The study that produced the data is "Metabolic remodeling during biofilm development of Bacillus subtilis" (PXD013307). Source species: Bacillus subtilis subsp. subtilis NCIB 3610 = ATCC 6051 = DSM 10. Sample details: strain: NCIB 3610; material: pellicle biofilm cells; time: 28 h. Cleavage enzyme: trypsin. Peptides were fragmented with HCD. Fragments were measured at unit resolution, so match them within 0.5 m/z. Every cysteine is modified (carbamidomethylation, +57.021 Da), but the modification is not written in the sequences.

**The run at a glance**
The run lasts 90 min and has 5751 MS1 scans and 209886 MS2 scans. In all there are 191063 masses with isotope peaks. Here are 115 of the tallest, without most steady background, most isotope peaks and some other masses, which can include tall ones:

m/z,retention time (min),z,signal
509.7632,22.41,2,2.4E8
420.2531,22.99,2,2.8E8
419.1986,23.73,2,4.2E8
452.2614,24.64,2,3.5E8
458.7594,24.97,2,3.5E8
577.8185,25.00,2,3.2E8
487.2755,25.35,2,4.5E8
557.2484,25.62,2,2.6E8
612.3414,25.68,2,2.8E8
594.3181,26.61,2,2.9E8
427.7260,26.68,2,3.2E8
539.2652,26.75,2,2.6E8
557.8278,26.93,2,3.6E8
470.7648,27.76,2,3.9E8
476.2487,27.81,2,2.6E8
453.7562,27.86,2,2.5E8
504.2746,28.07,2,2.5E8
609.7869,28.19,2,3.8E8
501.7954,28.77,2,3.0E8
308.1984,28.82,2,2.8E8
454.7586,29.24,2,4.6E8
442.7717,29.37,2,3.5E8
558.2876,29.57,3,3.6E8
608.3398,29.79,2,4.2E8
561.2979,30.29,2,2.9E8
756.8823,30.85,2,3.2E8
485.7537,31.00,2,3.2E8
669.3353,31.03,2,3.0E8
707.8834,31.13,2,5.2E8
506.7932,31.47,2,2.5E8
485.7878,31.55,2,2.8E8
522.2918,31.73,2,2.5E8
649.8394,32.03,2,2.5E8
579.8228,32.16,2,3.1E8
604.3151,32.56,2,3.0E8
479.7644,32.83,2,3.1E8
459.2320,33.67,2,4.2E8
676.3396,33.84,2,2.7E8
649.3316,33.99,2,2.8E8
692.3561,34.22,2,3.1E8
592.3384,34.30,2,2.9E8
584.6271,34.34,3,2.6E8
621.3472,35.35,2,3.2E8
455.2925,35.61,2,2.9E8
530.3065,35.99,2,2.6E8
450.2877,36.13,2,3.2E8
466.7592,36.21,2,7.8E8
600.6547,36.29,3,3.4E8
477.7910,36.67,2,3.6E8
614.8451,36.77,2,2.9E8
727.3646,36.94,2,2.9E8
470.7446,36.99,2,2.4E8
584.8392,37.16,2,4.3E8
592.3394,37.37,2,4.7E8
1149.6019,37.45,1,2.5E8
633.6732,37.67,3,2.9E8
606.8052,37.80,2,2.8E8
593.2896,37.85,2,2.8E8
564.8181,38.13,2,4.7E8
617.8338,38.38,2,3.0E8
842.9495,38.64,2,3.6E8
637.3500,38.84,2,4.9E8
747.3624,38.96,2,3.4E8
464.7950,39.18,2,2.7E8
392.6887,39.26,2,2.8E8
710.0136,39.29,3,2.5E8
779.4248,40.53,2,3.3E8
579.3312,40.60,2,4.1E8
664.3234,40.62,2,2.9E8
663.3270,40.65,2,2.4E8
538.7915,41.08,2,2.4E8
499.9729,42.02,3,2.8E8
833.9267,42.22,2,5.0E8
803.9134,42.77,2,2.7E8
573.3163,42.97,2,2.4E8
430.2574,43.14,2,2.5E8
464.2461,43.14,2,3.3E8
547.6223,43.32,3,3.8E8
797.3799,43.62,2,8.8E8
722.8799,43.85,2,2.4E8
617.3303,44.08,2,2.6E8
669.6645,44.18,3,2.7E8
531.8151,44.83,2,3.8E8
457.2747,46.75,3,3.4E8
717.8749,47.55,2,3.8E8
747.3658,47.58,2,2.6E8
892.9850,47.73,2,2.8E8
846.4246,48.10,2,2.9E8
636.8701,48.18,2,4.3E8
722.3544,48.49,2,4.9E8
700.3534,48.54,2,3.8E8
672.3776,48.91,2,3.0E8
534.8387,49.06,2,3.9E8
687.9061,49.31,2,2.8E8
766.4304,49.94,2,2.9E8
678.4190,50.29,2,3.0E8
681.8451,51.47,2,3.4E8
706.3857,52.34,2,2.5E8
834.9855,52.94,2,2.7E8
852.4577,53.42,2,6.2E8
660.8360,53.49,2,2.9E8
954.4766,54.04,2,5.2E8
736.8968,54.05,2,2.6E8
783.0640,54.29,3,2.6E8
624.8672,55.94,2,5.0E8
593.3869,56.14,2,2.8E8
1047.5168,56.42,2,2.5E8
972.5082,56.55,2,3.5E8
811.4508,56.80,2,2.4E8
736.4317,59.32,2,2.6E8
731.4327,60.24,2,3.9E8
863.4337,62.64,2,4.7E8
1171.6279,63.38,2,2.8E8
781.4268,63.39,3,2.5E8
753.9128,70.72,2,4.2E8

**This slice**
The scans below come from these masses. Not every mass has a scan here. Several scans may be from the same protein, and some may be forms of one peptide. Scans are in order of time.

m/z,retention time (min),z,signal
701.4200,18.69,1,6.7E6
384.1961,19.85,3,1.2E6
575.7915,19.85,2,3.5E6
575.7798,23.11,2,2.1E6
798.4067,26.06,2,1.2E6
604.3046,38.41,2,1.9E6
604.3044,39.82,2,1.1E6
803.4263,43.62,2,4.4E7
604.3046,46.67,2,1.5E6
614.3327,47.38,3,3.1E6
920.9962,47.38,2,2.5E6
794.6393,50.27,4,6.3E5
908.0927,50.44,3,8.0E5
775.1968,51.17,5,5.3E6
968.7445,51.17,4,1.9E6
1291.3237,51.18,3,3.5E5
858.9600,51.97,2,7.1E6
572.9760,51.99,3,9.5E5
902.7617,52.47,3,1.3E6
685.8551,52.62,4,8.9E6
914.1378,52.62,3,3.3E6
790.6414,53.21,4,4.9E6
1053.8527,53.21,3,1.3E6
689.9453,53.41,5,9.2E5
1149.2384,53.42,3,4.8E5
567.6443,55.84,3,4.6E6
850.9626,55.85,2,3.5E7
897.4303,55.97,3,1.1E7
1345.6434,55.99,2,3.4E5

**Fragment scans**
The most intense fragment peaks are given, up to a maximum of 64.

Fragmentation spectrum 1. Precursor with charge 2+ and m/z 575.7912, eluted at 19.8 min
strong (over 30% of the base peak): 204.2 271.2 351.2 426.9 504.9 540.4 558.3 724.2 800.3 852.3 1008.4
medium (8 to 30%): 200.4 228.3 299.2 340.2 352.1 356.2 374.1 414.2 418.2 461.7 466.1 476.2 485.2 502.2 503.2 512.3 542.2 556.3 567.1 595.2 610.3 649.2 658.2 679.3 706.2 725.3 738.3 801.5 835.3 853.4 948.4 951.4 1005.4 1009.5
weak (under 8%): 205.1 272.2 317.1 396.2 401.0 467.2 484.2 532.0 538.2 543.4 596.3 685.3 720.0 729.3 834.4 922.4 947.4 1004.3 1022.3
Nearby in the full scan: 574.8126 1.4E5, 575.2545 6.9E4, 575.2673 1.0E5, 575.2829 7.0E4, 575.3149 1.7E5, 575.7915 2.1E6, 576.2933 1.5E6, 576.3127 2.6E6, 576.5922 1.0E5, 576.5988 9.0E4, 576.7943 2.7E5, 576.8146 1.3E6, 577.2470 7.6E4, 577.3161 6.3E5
Fragment assignments: 204.2 y2 +GK, 351.2 y3 +F, 466.1 y4 +D, 595.2 y5 +E, 724.2 y6 +E, 852.3 y7 +K, 426.9 y7^2, 951.4 y8 +V, 476.2 y8^2, 1008.4 y9 +G, 504.9 y9^2, 540.4 y10^2 +A, 299.2 b4, 556.3 b6 +KE, 685.3 b7 +E, 800.3 b8 +D, 947.4 b9 +F, 1004.3 b10 +G, 706.2 y6-H2O, 834.4 y7-H2O, 835.3 y7-NH3, 538.2 b6-H2O, 271.2 a4, 352.1 y3 isotope, 467.2 y4 isotope, 596.3 y5 isotope, 725.3 y6 isotope, 853.4 y7 isotope, 1009.5 y9 isotope
Likeliest peptide: AAGVKEEDFGK (very strong)
From: Dihydroxy-acid dehydratase (ilvD, P51785)

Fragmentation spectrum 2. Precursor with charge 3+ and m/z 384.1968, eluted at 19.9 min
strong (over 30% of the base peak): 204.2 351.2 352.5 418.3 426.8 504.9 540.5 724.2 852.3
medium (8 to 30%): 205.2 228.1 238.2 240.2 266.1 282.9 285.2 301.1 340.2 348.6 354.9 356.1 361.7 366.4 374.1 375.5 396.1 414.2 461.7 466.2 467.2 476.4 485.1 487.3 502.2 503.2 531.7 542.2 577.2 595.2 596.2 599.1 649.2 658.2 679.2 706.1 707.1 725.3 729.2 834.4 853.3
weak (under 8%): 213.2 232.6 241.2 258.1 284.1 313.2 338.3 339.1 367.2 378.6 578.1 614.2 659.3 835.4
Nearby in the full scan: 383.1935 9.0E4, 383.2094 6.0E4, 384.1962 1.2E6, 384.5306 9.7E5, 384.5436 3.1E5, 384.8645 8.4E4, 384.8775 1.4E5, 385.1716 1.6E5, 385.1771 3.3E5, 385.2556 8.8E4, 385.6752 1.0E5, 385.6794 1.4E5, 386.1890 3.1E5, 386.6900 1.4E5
Same neutral mass as scan 1, at another charge and at about the same time. Recurring here: that scan's y4, y5, y6, y7, y7^2, y8^2, y9^2 and y10^2.
Fragment assignments: 204.2 y2 +GK, 351.2 y3 +F, 466.2 y4 +D, 595.2 y5 +E, 724.2 y6 +E, 852.3 y7 +K, 426.8 y7^2, 476.4 y8^2 +V, 504.9 y9^2 +G, 540.5 y10^2 +A, 467.2 y4 isotope, 596.2 y5 isotope, 725.3 y6 isotope, 853.3 y7 isotope
Likeliest peptide: AAGVKEEDFGK (very strong)
From: Dihydroxy-acid dehydratase (ilvD, P51785)

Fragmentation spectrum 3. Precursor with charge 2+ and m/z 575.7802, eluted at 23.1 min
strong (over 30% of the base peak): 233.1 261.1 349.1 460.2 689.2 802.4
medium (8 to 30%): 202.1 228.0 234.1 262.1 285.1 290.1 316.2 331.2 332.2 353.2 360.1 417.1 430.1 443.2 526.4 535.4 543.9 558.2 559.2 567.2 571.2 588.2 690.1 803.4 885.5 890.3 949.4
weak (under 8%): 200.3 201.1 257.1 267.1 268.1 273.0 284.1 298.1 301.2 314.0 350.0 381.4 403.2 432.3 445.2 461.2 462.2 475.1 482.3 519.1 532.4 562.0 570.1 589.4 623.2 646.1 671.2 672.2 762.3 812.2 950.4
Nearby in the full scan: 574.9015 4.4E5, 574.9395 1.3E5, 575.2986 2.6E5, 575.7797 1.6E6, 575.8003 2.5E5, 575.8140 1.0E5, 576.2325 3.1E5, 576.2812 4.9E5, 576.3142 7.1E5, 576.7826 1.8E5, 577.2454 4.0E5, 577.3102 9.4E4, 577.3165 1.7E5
Fragment assignments: 290.1 y2 +DR, 403.2 y3 +I, 460.2 y4 +G, 588.2 y5 +Q, 689.2 y6 +T, 802.4 y7 +I, 949.4 y8 +M(+15.99), 532.4 y9^2 +N, 202.1 b2 +SN, 349.1 b3 +M(+15.99), 462.2 b4 +I, 273.0 y2-NH3, 443.2 y4-NH3, 671.2 y6-H2O, 672.2 y6-NH3, 331.2 b3-H2O, 445.2 b4-NH3, 350.0 b3 isotope, 461.2 y4 isotope, 589.4 y5 isotope, 690.1 y6 isotope, 803.4 y7 isotope, 950.4 y8 isotope
Likeliest peptide: SNM(+15.99)ITQGIDR (very strong)
From: Dihydroxy-acid dehydratase (ilvD, P51785)

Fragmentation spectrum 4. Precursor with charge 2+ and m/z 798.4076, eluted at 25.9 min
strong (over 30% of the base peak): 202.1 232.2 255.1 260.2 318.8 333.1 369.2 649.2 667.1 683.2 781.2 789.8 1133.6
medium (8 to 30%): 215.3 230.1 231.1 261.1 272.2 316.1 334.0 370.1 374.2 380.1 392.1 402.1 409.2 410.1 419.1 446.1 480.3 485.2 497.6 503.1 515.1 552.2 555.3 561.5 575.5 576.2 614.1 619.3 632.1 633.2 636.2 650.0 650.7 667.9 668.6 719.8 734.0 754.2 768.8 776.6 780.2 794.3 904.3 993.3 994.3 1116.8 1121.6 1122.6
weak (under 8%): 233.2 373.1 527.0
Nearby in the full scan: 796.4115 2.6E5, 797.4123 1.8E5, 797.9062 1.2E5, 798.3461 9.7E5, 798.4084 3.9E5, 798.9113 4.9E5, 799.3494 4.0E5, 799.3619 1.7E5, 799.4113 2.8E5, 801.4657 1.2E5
Fragment assignments: 409.2 y3 +PHR, 480.3 y4 +A, 636.2 y5 +R, 202.1 b2 +SN, 333.1 b3 +M, 446.1 b4 +I, 619.3 y5-NH3, 1133.6 y10-NH3, 316.1 b3-NH3, 789.8 precursor-H2O^2
Likeliest peptide: SNMITQGIDRAPHR (strong)
From: Dihydroxy-acid dehydratase (ilvD, P51785)

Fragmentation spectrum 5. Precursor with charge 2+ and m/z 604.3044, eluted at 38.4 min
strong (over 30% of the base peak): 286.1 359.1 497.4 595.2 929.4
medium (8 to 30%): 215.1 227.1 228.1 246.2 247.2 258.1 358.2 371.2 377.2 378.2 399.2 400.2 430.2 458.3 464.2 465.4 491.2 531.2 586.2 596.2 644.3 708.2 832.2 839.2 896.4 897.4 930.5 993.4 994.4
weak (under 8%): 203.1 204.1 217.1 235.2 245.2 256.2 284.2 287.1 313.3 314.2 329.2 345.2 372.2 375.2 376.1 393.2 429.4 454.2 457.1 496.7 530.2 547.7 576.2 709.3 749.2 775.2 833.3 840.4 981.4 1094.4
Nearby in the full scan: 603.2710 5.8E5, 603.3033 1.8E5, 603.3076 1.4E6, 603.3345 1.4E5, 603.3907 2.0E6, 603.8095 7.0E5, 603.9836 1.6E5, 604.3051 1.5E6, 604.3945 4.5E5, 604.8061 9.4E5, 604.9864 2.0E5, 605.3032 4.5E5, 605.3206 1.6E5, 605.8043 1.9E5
Fragment assignments: 393.2 y3 +AM(+15.99)R, 464.2 y4 +A, 708.2 y6 +LM, 839.2 y7 +M, 896.4 y8 +G, 993.4 y9 +P, 497.4 y9^2, 1094.4 y10 +T, 547.7 y10^2, 215.1 b2 +IT, 375.2 y3-H2O, 284.2 a3, 709.3 y6 isotope, 840.4 y7 isotope, 897.4 y8 isotope, 994.4 y9 isotope
Likeliest peptide: ITPGMLMAAM(+15.99)R (strong)
From: Dihydroxy-acid dehydratase (ilvD, P51785)

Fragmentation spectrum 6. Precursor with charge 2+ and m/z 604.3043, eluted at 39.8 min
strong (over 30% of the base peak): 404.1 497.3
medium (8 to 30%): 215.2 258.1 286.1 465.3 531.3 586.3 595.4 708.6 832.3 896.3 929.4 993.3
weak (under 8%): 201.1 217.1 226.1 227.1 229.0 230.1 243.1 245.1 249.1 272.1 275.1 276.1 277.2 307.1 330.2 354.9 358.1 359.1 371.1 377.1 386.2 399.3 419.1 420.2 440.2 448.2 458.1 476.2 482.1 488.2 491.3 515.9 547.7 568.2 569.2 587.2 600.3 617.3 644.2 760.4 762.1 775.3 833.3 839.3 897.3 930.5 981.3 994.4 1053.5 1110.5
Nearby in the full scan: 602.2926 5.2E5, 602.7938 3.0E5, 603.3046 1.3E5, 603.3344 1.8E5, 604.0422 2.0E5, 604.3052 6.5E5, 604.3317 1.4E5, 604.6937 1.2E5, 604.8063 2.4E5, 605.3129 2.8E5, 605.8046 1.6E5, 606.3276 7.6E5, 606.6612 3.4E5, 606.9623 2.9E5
Same precursor as scan 5. A modification may sit on another residue here, which would move the fragments between the two sites. Shared peaks include that scan's b2, y6, y7, y8, y9 and y9^2.
Fragment assignments: 377.1 y3 +AMR, 448.2 y4 +A, 708.6 y6 +LM(+15.99), 839.3 y7 +M, 896.3 y8 +G, 993.3 y9 +P, 497.3 y9^2, 215.2 b2 +IT, 760.4 b7, 359.1 y3-H2O, 897.3 y8 isotope, 994.4 y9 isotope
Likeliest peptide: ITPGMLM(+15.99)AAMR (very strong)
From: Dihydroxy-acid dehydratase (ilvD, P51785)

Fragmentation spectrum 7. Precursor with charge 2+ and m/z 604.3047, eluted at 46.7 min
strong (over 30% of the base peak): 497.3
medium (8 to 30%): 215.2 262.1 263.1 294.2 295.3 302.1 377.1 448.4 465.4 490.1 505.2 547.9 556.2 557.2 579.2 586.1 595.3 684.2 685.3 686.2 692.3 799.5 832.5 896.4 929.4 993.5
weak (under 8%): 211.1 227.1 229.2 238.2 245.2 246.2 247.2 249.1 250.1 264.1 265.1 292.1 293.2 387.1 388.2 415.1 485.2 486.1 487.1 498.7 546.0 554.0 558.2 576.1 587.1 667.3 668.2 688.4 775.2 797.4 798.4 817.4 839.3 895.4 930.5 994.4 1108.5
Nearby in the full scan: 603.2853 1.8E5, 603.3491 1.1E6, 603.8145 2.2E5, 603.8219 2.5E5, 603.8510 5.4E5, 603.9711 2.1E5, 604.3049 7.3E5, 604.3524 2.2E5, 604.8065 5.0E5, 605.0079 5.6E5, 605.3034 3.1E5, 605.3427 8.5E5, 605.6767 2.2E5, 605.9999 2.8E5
The same precursor as scan 5, but 8 min later. A modification may sit on another residue here, which would move the fragments between the two sites. Shared peaks include that scan's b2, y8, y9, y9^2 and y10^2.
Fragment assignments: 377.1 y3 +AMR, 448.4 y4 +A, 579.2 y5 +M, 692.3 y6 +L, 896.4 y8 +GM(+15.99), 993.5 y9 +P, 497.3 y9^2, 547.9 y10^2 +T, 215.2 b2 +IT, 294.2 b3-H2O, 595.3 precursor-H2O^2, 994.4 y9 isotope
Likeliest peptide: ITPGM(+15.99)LMAAMR (strong) or ITPGMLM(+15.99)AAMR (very weak)
These differ only in where the modification sits.
From: Dihydroxy-acid dehydratase (ilvD, P51785)

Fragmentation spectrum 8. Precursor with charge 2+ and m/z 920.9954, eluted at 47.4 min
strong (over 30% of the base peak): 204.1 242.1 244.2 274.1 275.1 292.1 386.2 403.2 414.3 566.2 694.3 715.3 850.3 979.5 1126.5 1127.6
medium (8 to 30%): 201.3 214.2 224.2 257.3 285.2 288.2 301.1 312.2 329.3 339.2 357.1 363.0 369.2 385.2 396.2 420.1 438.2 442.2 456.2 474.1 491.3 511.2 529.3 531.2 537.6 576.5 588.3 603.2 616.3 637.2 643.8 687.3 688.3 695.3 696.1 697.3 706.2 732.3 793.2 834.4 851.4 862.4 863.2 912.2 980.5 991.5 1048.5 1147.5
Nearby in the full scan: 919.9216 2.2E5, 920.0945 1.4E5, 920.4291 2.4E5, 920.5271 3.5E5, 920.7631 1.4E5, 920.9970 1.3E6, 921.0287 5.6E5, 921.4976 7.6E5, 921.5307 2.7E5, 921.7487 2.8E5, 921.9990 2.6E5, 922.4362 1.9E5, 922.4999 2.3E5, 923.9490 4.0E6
Fragment assignments: 204.1 y2 +GK, 275.1 y3 +A, 403.2 y4 +Q, 566.2 y5 +Y, 637.2 y6 +A, 694.3 y7 +G, 850.3 y9 +GV, 979.5 y10 +E, 1126.5 y11 +F, 242.1 b2 +KI, 329.3 b3 +S, 442.2 b4 +L, 529.3 b5 +S, 616.3 b6 +S, 715.3 b7 +V, 862.4 b8 +F, 991.5 b9 +E, 1048.5 b10 +G, 1147.5 b11 +V, 385.2 y4-H2O, 386.2 y4-NH3, 224.2 b2-H2O, 312.2 b3-NH3, 511.2 b5-H2O, 214.2 a2, 301.1 a3, 588.3 a6, 687.3 a7, 834.4 a8, 912.2 precursor-H2O^2, 695.3 y7 isotope, 851.4 y9 isotope, 980.5 y10 isotope, 1127.6 y11 isotope
Likeliest peptide: KISLSSVFEGVGAYQAGK (very strong)
From: Dihydroxy-acid dehydratase (ilvD, P51785)

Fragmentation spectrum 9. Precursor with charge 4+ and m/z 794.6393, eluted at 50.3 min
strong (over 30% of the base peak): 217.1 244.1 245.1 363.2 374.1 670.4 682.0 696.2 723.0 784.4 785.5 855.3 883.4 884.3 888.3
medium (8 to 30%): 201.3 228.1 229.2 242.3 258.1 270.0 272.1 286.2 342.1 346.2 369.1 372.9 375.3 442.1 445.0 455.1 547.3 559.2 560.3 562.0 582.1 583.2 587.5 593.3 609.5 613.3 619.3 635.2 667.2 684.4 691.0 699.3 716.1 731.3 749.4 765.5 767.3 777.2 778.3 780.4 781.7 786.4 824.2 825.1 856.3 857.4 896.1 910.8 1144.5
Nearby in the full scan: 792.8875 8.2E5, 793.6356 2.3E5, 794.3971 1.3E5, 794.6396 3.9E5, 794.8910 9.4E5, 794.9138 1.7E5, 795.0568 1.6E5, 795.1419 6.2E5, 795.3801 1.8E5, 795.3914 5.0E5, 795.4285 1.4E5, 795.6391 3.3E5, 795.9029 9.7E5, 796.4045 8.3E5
Fragment assignments: 363.2 y3 +GMR, 613.3 y5 +HI, 888.3 y8 +AM(+15.99)G, 587.5 y11^2 +DGI, 723.0 y14^2 +GVD, 784.4 b8, 883.4 b9 +V, 1144.5 b22^2, 767.3 b8-NH3, 286.2 a3, 670.4 y6 or b6, 884.3 b9 isotope
Likeliest peptide: EAIREAGGVPFEFNTIGVDDGIAM(+15.99)GHIGMR (strong)
From: Dihydroxy-acid dehydratase (ilvD, P51785)

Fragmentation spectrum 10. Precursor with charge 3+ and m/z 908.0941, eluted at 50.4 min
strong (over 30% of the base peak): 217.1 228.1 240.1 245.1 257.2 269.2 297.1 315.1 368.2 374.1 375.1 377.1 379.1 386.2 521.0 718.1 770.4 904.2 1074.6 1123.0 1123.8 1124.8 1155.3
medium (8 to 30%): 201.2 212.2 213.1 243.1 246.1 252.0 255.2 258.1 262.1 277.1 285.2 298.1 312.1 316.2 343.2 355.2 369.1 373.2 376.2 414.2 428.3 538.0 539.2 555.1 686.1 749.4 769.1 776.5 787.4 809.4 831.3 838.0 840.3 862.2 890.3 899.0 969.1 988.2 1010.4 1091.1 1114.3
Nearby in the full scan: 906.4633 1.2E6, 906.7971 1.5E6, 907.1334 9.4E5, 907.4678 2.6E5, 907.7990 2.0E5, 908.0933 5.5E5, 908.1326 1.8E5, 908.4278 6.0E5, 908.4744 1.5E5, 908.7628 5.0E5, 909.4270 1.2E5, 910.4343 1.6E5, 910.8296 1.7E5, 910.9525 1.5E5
Fragment assignments: 379.1 y3 +GM(+15.99)R, 904.2 y8, 1074.6 y10 +GI, 538.0 y10^2, 838.0 y16^2, 1155.3 y21^2, 770.4 y21^3, 201.2 b2 +EA, 315.1 b4 +GG, 414.2 b5 +V, 240.1 b3-H2O, 297.1 b4-H2O, 787.4 b8 or y15^2
Likeliest peptide: EAGGVPFEFNTIGVDDGIAM(+15.99)GHIGM(+15.99)R (strong)
From: Dihydroxy-acid dehydratase (ilvD, P51785)

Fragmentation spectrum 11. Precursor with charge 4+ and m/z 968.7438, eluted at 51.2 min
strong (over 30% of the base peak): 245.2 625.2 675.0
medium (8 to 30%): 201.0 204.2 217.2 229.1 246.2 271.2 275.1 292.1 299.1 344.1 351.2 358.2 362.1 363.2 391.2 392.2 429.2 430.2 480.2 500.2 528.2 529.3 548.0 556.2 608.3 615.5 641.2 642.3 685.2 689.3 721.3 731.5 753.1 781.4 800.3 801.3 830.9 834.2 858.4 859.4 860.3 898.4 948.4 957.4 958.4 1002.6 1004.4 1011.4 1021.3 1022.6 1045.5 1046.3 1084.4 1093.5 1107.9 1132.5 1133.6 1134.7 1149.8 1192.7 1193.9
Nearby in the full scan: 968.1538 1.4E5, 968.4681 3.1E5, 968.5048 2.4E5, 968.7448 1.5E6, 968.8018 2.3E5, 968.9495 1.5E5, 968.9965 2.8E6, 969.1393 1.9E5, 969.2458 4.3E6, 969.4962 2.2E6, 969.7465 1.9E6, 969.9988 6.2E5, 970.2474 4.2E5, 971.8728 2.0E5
Compared with scan 1, the neutral mass is about 2721.38 Da heavier. Recurring here: scan 1's b4, b6, b8, b10, y2 and y3.
Fragment assignments: 204.2 y2 +GK, 351.2 y3 +F, 480.2 y4 +E, 608.3 y5 +Q, 721.3 y6 +L, 858.4 y7 +H, 625.2 y11^2, 299.1 b4, 556.2 b6 +KE, 800.3 b8 +ED, 1004.4 b10 +FG, 1132.5 b11 +K, 685.2 b7 or y18^3, 801.3 b8 isotope, 859.4 y7 isotope
Likeliest peptide: AAGVKEEDFGKPFIAVCNSYIDIVPGHVHLQEFGK (very strong)
From: Dihydroxy-acid dehydratase (ilvD, P51785)

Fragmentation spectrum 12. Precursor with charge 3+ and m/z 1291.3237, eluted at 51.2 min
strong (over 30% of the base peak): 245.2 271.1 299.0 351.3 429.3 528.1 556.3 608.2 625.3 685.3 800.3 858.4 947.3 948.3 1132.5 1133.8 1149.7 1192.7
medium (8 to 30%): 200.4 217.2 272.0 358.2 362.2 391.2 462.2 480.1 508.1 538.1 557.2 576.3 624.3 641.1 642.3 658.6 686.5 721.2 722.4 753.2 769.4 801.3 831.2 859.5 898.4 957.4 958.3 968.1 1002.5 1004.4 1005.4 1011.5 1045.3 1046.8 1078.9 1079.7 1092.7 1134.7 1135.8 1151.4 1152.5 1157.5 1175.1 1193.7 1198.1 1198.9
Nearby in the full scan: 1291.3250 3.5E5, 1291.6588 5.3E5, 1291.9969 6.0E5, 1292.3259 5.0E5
The same neutral mass as scan 11, at another charge and at about the same time. Recurring here: scan 11's b8, b10, b11, y3, y4, y5, y6 and y7.
Fragment assignments: 351.3 y3 +FGK, 480.1 y4 +E, 608.2 y5 +Q, 721.2 y6 +L, 858.4 y7 +H, 957.4 y8 +V, 1151.4 y10 +GH, 576.3 y10^2, 299.0 b4, 556.3 b6 +KE, 685.3 b7 +E, 800.3 b8 +D, 947.3 b9 +F, 1004.4 b10 +G, 1132.5 b11 +K, 1092.7 b20^2, 271.1 a4, 557.2 b6 isotope, 801.3 b8 isotope, 859.5 y7 isotope, 958.3 y8 isotope
Likeliest peptide: AAGVKEEDFGKPFIAVCNSYIDIVPGHVHLQEFGK (very strong)
From: Dihydroxy-acid dehydratase (ilvD, P51785)

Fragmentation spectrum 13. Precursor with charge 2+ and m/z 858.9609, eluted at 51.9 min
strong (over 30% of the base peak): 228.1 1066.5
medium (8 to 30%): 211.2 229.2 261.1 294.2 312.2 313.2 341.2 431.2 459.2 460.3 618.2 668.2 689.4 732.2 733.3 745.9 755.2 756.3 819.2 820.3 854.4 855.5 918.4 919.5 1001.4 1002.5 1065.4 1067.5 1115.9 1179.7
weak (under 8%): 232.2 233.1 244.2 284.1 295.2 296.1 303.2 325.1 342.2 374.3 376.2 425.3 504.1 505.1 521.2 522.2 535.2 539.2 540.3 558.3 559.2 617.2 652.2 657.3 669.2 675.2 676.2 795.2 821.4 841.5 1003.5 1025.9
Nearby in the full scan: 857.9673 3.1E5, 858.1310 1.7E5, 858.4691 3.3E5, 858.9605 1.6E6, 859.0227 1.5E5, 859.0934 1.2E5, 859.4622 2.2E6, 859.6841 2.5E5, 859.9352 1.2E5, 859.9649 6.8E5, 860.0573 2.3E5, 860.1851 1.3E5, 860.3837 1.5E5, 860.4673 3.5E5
Fragment assignments: 232.2 y2 +GR, 303.2 y3 +A, 374.3 y4 +A, 618.2 y6 +PM(+15.99), 675.2 y7 +G, 732.2 y8 +G, 819.2 y9 +S, 918.4 y10 +V, 1065.4 y11 +F, 228.1 b2 +IN, 341.2 b3 +I, 539.2 b5 +PT, 652.2 b6 +I, 504.1 y5-NH3, 657.3 y7-H2O, 522.2 b5-NH3, 733.3 y8 isotope
Likeliest peptide: INIPTIFVSGGPM(+15.99)AAGR (very strong)
From: Dihydroxy-acid dehydratase (ilvD, P51785)

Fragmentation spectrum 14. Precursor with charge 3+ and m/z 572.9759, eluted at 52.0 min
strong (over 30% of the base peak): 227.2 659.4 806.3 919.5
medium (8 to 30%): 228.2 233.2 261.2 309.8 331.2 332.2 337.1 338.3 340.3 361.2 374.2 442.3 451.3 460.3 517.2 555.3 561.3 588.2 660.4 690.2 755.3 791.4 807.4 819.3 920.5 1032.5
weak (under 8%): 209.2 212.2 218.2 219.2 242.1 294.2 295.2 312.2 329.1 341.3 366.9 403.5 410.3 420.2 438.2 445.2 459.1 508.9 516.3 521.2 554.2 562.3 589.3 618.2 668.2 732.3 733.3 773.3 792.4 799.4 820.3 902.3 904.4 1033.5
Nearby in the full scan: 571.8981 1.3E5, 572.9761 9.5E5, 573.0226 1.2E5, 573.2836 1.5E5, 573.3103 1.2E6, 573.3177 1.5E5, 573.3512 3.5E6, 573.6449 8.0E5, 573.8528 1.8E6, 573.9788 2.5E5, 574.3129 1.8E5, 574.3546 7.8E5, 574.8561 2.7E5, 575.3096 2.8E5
The same neutral mass as scan 13, in a different charge state and at about the same time. Recurring here: scan 13's y4, y6, y8 and y9.
Fragment assignments: 374.2 y4, 618.2 y6 +PM(+15.99), 309.8 y6^2, 732.3 y8 +GG, 366.9 y8^2, 819.3 y9 +S, 438.2 b4, 799.4 b7 +TIF, 420.2 b4-H2O, 820.3 y9 isotope
Likeliest peptide: INIPTIFVSGGPM(+15.99)AAGR (strong)
From: Dihydroxy-acid dehydratase (ilvD, P51785)

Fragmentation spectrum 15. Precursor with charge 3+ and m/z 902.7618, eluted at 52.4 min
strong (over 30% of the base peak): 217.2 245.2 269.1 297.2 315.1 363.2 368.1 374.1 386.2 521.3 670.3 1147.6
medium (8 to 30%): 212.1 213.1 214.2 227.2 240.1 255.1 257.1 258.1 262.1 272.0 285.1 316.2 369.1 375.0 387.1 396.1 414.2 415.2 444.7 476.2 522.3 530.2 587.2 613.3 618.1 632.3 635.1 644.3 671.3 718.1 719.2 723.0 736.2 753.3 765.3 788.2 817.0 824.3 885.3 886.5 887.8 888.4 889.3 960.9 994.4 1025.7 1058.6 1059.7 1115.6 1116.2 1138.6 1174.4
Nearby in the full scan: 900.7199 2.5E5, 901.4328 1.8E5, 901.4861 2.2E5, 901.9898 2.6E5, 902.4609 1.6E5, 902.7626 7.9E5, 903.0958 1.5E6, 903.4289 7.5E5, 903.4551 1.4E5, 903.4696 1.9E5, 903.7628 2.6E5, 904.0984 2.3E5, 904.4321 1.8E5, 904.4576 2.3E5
Relative to scan 10, this peptide measures about 16.00 Da lighter. The peaks in common include that scan's b4 and b5. Shifted by that mass, divided by the ion's charge: scan 10's y3 to 363.2, y8 to 888.4, y10 to 1058.6, y21^3 to 765.3.
Fragment assignments: 363.2 y3 +GMR, 476.2 y4 +I, 613.3 y5 +H, 670.3 y6 +G, 888.4 y8 +AM(+15.99), 1058.6 y10 +GI, 723.0 y14^2, 960.9 y18^2, 765.3 y21^3 +PFE, 315.1 b4, 414.2 b5 +V, 1116.2 b22^2, 240.1 b3-H2O, 297.2 b4-H2O, 386.2 a5, 671.3 y6 isotope, 1059.7 y10 isotope
Likeliest peptide: EAGGVPFEFNTIGVDDGIAM(+15.99)GHIGMR (very strong)
From: Dihydroxy-acid dehydratase (ilvD, P51785)

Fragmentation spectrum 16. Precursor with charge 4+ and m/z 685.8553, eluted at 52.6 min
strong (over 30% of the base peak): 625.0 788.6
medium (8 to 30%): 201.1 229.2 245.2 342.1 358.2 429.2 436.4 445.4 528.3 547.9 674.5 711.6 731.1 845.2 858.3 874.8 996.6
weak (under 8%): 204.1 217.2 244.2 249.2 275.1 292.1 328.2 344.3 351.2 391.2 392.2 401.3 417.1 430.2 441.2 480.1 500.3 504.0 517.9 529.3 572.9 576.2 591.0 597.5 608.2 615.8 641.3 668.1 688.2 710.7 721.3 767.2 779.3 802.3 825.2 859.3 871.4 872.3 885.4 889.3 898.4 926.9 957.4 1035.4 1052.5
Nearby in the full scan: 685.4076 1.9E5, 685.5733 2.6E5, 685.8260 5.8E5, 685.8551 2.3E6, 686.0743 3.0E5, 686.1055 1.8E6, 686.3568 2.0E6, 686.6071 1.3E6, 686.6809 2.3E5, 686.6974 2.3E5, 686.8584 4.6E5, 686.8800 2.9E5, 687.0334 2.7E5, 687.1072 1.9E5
Relative to scan 11, this peptide measures about 1131.55 Da lighter. Shared peaks include scan 11's y2, y3, y5, y6, y7 and y11^2.
Fragment assignments: 204.1 y2 +GK, 351.2 y3 +F, 608.2 y5 +QE, 721.3 y6 +L, 858.3 y7 +H, 957.4 y8 +V, 547.9 y9^2 +H, 625.0 y11^2 +PG, 674.5 y12^2 +V, 731.1 y13^2 +I, 788.6 y14^2 +D, 845.2 y15^2 +I, 245.2 b2 +PF, 358.2 b3 +I, 429.2 b4 +A, 528.3 b5 +V, 802.3 b7 +CN, 889.3 b8 +S, 445.4 b8^2, 1052.5 b9 +Y, 711.6 b19^3, 871.4 b8-H2O, 217.2 a2, 430.2 b4 isotope, 529.3 b5 isotope, 859.3 y7 isotope
Likeliest peptide: PFIAVCNSYIDIVPGHVHLQEFGK (very strong)
From: Dihydroxy-acid dehydratase (ilvD, P51785)

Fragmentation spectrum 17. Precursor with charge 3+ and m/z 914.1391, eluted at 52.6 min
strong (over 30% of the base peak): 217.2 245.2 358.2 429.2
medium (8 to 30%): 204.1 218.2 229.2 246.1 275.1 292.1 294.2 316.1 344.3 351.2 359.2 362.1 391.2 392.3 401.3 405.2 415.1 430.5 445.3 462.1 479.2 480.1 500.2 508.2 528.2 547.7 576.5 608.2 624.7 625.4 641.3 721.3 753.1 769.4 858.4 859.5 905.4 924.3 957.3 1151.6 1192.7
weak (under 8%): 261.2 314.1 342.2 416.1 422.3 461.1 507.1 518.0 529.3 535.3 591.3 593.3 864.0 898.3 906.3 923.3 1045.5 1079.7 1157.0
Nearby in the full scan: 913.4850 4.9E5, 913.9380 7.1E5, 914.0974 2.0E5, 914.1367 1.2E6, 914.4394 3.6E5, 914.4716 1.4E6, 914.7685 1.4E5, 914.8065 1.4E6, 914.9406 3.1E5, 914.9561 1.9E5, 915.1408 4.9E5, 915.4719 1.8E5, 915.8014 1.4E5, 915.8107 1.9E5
Same neutral mass as scan 16, in a different charge state and at about the same time. The peaks in common include scan 16's b3, b4, b5, y2, y3, y5, y6 and y7.
Fragment assignments: 204.1 y2 +GK, 351.2 y3 +F, 480.1 y4 +E, 608.2 y5 +Q, 721.3 y6 +L, 858.4 y7 +H, 1151.6 y10 +GHV, 576.5 y10^2, 245.2 b2 +PF, 358.2 b3 +I, 429.2 b4 +A, 528.2 b5 +V, 591.3 y5-NH3, 217.2 a2, 401.3 a4, 359.2 b3 isotope, 529.3 b5 isotope, 859.5 y7 isotope
Likeliest peptide: PFIAVCNSYIDIVPGHVHLQEFGK (very strong)
From: Dihydroxy-acid dehydratase (ilvD, P51785)

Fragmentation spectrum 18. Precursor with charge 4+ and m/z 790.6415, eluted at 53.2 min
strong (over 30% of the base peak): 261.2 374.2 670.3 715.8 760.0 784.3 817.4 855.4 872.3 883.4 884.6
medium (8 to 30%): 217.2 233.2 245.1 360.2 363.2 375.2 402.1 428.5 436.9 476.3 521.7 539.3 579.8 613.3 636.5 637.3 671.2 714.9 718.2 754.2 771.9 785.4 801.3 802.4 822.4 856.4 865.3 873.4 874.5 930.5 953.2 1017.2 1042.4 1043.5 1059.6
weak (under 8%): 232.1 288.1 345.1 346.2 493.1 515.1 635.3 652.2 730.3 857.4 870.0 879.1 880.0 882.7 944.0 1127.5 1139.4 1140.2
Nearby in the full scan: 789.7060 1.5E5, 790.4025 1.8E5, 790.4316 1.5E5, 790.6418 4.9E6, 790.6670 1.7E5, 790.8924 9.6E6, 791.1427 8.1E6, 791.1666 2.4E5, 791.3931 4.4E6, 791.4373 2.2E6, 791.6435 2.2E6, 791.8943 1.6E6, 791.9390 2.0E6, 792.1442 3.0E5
Against scan 9, this peptide measures about 15.99 Da lighter. The peaks in common include that scan's b8, b9, y3 and y5. Shifted by that mass, divided by the ion's charge: scan 9's y8 to 872.3, y14^2 to 714.9.
Fragment assignments: 363.2 y3 +GMR, 476.3 y4 +I, 613.3 y5 +H, 801.3 y7 +MG, 872.3 y8 +A, 436.9 y8^2, 493.1 y9^2 +I, 1042.4 y10 +G, 521.7 y10^2, 714.9 y14^2, 771.9 y15^2 +I, 879.1 y17^2 +NT, 635.3 y18^3 +F, 1017.2 y19^2 +E, 784.3 b8, 883.4 b9 +V, 1127.5 b11 +PF, 1059.6 b20^2, 288.1 y2-H2O, 345.1 y3-H2O, 870.0 y17-H2O^2, 865.3 b9-H2O, 670.3 y6 or b6, 855.4 y8-NH3 or a9, 785.4 b8 isotope, 802.4 y7 isotope, 873.4 y8 isotope
Likeliest peptide: EAIREAGGVPFEFNTIGVDDGIAMGHIGMR (very strong)
From: Dihydroxy-acid dehydratase (ilvD, P51785)

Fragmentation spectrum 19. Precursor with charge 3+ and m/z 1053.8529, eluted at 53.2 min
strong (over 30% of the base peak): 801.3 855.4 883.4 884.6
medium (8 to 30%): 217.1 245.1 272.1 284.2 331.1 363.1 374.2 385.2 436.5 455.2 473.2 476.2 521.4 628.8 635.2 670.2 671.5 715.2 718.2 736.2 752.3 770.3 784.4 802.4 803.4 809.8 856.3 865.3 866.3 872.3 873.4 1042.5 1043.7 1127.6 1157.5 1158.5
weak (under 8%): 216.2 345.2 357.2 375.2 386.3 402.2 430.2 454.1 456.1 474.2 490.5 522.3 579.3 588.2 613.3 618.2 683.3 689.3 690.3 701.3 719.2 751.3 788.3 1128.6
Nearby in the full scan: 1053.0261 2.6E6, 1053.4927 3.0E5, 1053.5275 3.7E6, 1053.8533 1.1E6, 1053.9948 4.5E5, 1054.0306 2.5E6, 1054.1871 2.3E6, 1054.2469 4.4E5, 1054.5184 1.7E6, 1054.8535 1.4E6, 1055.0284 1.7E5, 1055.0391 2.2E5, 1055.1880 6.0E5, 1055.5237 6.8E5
Same neutral mass as scan 18, at another charge and at about the same time. Recurring here: that scan's b9, b11, y3, y4, y5, y7, y8 and y10.
Fragment assignments: 363.1 y3 +GMR, 476.2 y4 +I, 613.3 y5 +H, 801.3 y7 +MG, 872.3 y8 +A, 1042.5 y10 +GI, 1157.5 y11 +D, 579.3 y11^2, 784.4 b8, 883.4 b9 +V, 1127.6 b11 +PF, 628.8 b12^2 +E, 809.8 b15^2 +FNT, 345.2 y3-H2O, 865.3 b9-H2O, 670.2 y6 or b6, 855.4 y8-NH3 or a9, 866.3 b16^2 or b9-NH3, 802.4 y7 isotope, 873.4 y8 isotope, 884.6 b9 isotope, 1043.7 y10 isotope, 1128.6 b11 isotope, 1158.5 y11 isotope
Likeliest peptide: EAIREAGGVPFEFNTIGVDDGIAMGHIGMR (very strong)
From: Dihydroxy-acid dehydratase (ilvD, P51785)

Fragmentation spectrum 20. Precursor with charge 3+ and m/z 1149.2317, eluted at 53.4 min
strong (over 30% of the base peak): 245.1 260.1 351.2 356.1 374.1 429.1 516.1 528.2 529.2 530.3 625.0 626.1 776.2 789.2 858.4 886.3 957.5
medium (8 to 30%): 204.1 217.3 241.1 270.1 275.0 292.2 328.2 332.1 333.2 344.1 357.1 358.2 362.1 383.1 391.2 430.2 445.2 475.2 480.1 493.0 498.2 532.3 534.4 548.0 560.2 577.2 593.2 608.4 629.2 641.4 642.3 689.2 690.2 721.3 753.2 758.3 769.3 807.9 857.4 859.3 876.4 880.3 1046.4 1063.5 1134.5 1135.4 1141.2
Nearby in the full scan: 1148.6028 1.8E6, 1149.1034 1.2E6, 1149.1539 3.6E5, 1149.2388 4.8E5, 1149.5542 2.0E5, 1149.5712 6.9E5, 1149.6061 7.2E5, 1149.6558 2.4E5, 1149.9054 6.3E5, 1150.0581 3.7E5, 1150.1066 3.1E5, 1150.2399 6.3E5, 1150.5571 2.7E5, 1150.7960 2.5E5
Compared with scan 11, the neutral mass is about 426.27 Da lighter. Recurring here: scan 11's y2, y3, y5, y6, y7 and y11^2. Moved by the same mass: that scan's b8 to 374.1 (b3 here).
Fragment assignments: 204.1 y2 +GK, 351.2 y3 +F, 608.4 y5 +QE, 721.3 y6 +L, 858.4 y7 +H, 957.5 y8 +V, 625.0 y11^2 +PGH, 374.1 b3 +EED, 1063.5 b9, 532.3 b9^2, 1134.5 b10 +A, 333.2 y3-H2O, 560.2 b5-H2O, 689.2 b6-NH3, 1046.4 b9-NH3, 241.1 b2-H2O or y4^2, 859.3 y7 isotope, 1135.4 b10 isotope
Likeliest peptide: EEDFGKPFIAVCNSYIDIVPGHVHLQEFGK (strong)
From: Dihydroxy-acid dehydratase (ilvD, P51785)

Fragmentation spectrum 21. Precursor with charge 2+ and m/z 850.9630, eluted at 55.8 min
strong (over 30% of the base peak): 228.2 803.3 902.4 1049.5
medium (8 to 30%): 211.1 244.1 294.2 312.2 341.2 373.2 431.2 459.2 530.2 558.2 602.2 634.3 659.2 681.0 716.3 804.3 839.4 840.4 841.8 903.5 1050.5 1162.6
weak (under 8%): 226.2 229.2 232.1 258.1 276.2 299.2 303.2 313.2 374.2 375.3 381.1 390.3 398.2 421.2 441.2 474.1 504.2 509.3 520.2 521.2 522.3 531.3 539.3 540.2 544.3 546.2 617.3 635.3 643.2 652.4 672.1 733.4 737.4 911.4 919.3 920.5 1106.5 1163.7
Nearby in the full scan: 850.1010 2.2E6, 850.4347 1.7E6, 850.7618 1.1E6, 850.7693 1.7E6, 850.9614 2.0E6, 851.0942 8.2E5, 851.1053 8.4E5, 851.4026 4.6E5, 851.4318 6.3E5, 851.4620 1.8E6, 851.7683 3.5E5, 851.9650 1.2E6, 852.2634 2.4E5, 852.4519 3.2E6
Against scan 14, the neutral mass is about 15.99 Da lighter. Shifted by that mass: that scan's y6 to 602.2, y8 to 716.3, y9 to 803.3.
Fragment assignments: 232.1 y2 +GR, 303.2 y3 +A, 602.2 y6 +PMA, 659.2 y7 +G, 716.3 y8 +G, 803.3 y9 +S, 902.4 y10 +V, 1049.5 y11 +F, 1162.6 y12 +I, 681.0 y14^2 +PT, 737.4 y15^2 +I, 228.2 b2 +IN, 341.2 b3 +I, 539.3 b5 +PT, 652.4 b6 +I, 211.1 b2-NH3, 421.2 b4-NH3, 521.2 b5-H2O, 634.3 b6-H2O, 841.8 precursor-H2O^2, 804.3 y9 isotope, 903.5 y10 isotope, 1050.5 y11 isotope, 1163.7 y12 isotope
Likeliest peptide: INIPTIFVSGGPMAAGR (very strong)
From: Dihydroxy-acid dehydratase (ilvD, P51785)

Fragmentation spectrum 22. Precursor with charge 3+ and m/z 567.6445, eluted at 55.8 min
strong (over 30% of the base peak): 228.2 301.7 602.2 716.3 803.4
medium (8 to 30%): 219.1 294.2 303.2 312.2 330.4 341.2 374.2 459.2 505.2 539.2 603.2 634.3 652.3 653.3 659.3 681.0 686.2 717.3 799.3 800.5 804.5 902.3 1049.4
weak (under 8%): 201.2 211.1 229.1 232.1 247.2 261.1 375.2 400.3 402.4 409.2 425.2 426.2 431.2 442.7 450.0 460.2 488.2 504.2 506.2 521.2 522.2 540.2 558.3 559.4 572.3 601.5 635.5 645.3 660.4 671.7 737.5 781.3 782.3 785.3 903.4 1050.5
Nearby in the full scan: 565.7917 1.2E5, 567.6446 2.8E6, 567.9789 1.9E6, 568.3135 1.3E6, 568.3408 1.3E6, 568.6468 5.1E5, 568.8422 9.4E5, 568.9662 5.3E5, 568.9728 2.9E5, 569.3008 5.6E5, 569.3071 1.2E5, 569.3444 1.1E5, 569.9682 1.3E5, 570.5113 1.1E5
The same neutral mass as scan 21, in a different charge state and at about the same time. Recurring here: scan 21's y6, y7, y8, y9, y10, y11, y14^2 and y15^2.
Fragment assignments: 232.1 y2 +GR, 303.2 y3 +A, 374.2 y4 +A, 505.2 y5 +M, 602.2 y6 +P, 301.7 y6^2, 659.3 y7 +G, 330.4 y7^2, 716.3 y8 +G, 803.4 y9 +S, 402.4 y9^2, 902.3 y10 +V, 1049.4 y11 +F, 681.0 y14^2 +PTI, 737.5 y15^2 +I, 228.2 b2 +IN, 341.2 b3 +I, 539.2 b5 +PT, 652.3 b6 +I, 799.3 b7 +F, 488.2 y5-NH3, 211.1 b2-NH3, 521.2 b5-H2O, 634.3 b6-H2O, 781.3 b7-H2O, 375.2 y4 isotope, 506.2 y5 isotope, 540.2 b5 isotope, 603.2 y6 isotope, 653.3 b6 isotope, 660.4 y7 isotope, 717.3 y8 isotope, 800.5 b7 isotope, 804.5 y9 isotope, 903.4 y10 isotope, 1050.5 y11 isotope
Likeliest peptide: INIPTIFVSGGPMAAGR (very strong)
From: Dihydroxy-acid dehydratase (ilvD, P51785)

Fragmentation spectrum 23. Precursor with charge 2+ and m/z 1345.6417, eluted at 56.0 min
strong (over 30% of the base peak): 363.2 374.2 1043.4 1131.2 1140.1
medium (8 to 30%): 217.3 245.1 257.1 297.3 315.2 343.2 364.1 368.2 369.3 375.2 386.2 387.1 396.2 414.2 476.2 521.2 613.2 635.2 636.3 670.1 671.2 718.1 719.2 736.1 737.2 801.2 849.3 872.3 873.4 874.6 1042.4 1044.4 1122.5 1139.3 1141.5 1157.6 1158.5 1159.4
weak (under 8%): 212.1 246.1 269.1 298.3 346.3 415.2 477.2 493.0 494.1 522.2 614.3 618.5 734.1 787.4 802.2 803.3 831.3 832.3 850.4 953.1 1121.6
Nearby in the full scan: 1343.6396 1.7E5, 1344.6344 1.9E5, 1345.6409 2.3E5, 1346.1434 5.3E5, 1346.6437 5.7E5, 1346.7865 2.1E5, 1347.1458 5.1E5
Against scan 15, this peptide measures about 15.99 Da lighter. Recurring here: that scan's b4, b5, y3, y4, y5 and y6. Shifted by that mass: scan 15's y8 to 872.3, y10 to 1042.4.
Fragment assignments: 363.2 y3 +GMR, 476.2 y4 +I, 613.2 y5 +H, 670.1 y6 +G, 801.2 y7 +M, 872.3 y8 +A, 1042.4 y10 +GI, 1157.6 y11 +D, 315.2 b4, 414.2 b5 +V, 787.4 b8 +PFE, 346.3 y3-NH3, 297.3 b4-H2O, 396.2 b5-H2O, 493.0 b6-H2O, 386.2 a5, 1121.6 a11, 1139.3 y21^2 or y11-H2O, 415.2 b5 isotope, 477.2 y4 isotope, 802.2 y7 isotope
Likeliest peptide: EAGGVPFEFNTIGVDDGIAMGHIGMR (strong)
From: Dihydroxy-acid dehydratase (ilvD, P51785)

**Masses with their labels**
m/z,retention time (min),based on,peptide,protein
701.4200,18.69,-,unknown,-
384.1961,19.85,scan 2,AAGVKEEDFGK,ilvD
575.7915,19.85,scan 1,AAGVKEEDFGK,ilvD
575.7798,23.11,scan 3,SNM(+15.99)ITQGIDR,ilvD
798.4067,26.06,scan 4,SNMITQGIDRAPHR,ilvD
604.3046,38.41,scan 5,ITPGMLMAAM(+15.99)R,ilvD
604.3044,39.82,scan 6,ITPGMLM(+15.99)AAMR,ilvD
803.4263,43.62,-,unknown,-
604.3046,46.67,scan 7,ITPGM(+15.99)LMAAMR (site uncertain),ilvD
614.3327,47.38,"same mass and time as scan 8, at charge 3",KISLSSVFEGVGAYQAGK,ilvD
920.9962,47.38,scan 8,KISLSSVFEGVGAYQAGK,ilvD
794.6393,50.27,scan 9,EAIREAGGVPFEFNTIGVDDGIAM(+15.99)GHIGMR,ilvD
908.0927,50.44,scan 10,EAGGVPFEFNTIGVDDGIAM(+15.99)GHIGM(+15.99)R,ilvD
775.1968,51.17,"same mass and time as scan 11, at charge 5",AAGVKEEDFGKPFIAVCNSYIDIVPGHVHLQEFGK,ilvD
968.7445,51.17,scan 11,AAGVKEEDFGKPFIAVCNSYIDIVPGHVHLQEFGK,ilvD
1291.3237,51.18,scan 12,AAGVKEEDFGKPFIAVCNSYIDIVPGHVHLQEFGK,ilvD
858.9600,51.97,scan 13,INIPTIFVSGGPM(+15.99)AAGR,ilvD
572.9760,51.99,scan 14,INIPTIFVSGGPM(+15.99)AAGR,ilvD
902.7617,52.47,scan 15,EAGGVPFEFNTIGVDDGIAM(+15.99)GHIGMR,ilvD
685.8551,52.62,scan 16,PFIAVCNSYIDIVPGHVHLQEFGK,ilvD
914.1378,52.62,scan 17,PFIAVCNSYIDIVPGHVHLQEFGK,ilvD
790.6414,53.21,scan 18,EAIREAGGVPFEFNTIGVDDGIAMGHIGMR,ilvD
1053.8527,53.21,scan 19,EAIREAGGVPFEFNTIGVDDGIAMGHIGMR,ilvD
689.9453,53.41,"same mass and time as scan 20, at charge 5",EEDFGKPFIAVCNSYIDIVPGHVHLQEFGK,ilvD
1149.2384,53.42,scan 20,EEDFGKPFIAVCNSYIDIVPGHVHLQEFGK,ilvD
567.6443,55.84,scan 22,INIPTIFVSGGPMAAGR,ilvD
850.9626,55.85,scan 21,INIPTIFVSGGPMAAGR,ilvD
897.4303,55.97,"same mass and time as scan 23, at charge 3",EAGGVPFEFNTIGVDDGIAMGHIGMR,ilvD
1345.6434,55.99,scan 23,EAGGVPFEFNTIGVDDGIAMGHIGMR,ilvD

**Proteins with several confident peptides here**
- Scans 1, 2, 3, 4, 5, 6, 7, 8, 9, 10, 11, 12, 13, 14, 15, 16, 17, 18, 19, 20, 21, 22 and 23: 11 peptides of Dihydroxy-acid dehydratase (ilvD, P51785). These scans cover residues 6-19, 24-58, 62-91, 125-152 and 158-175 of its 558 residues.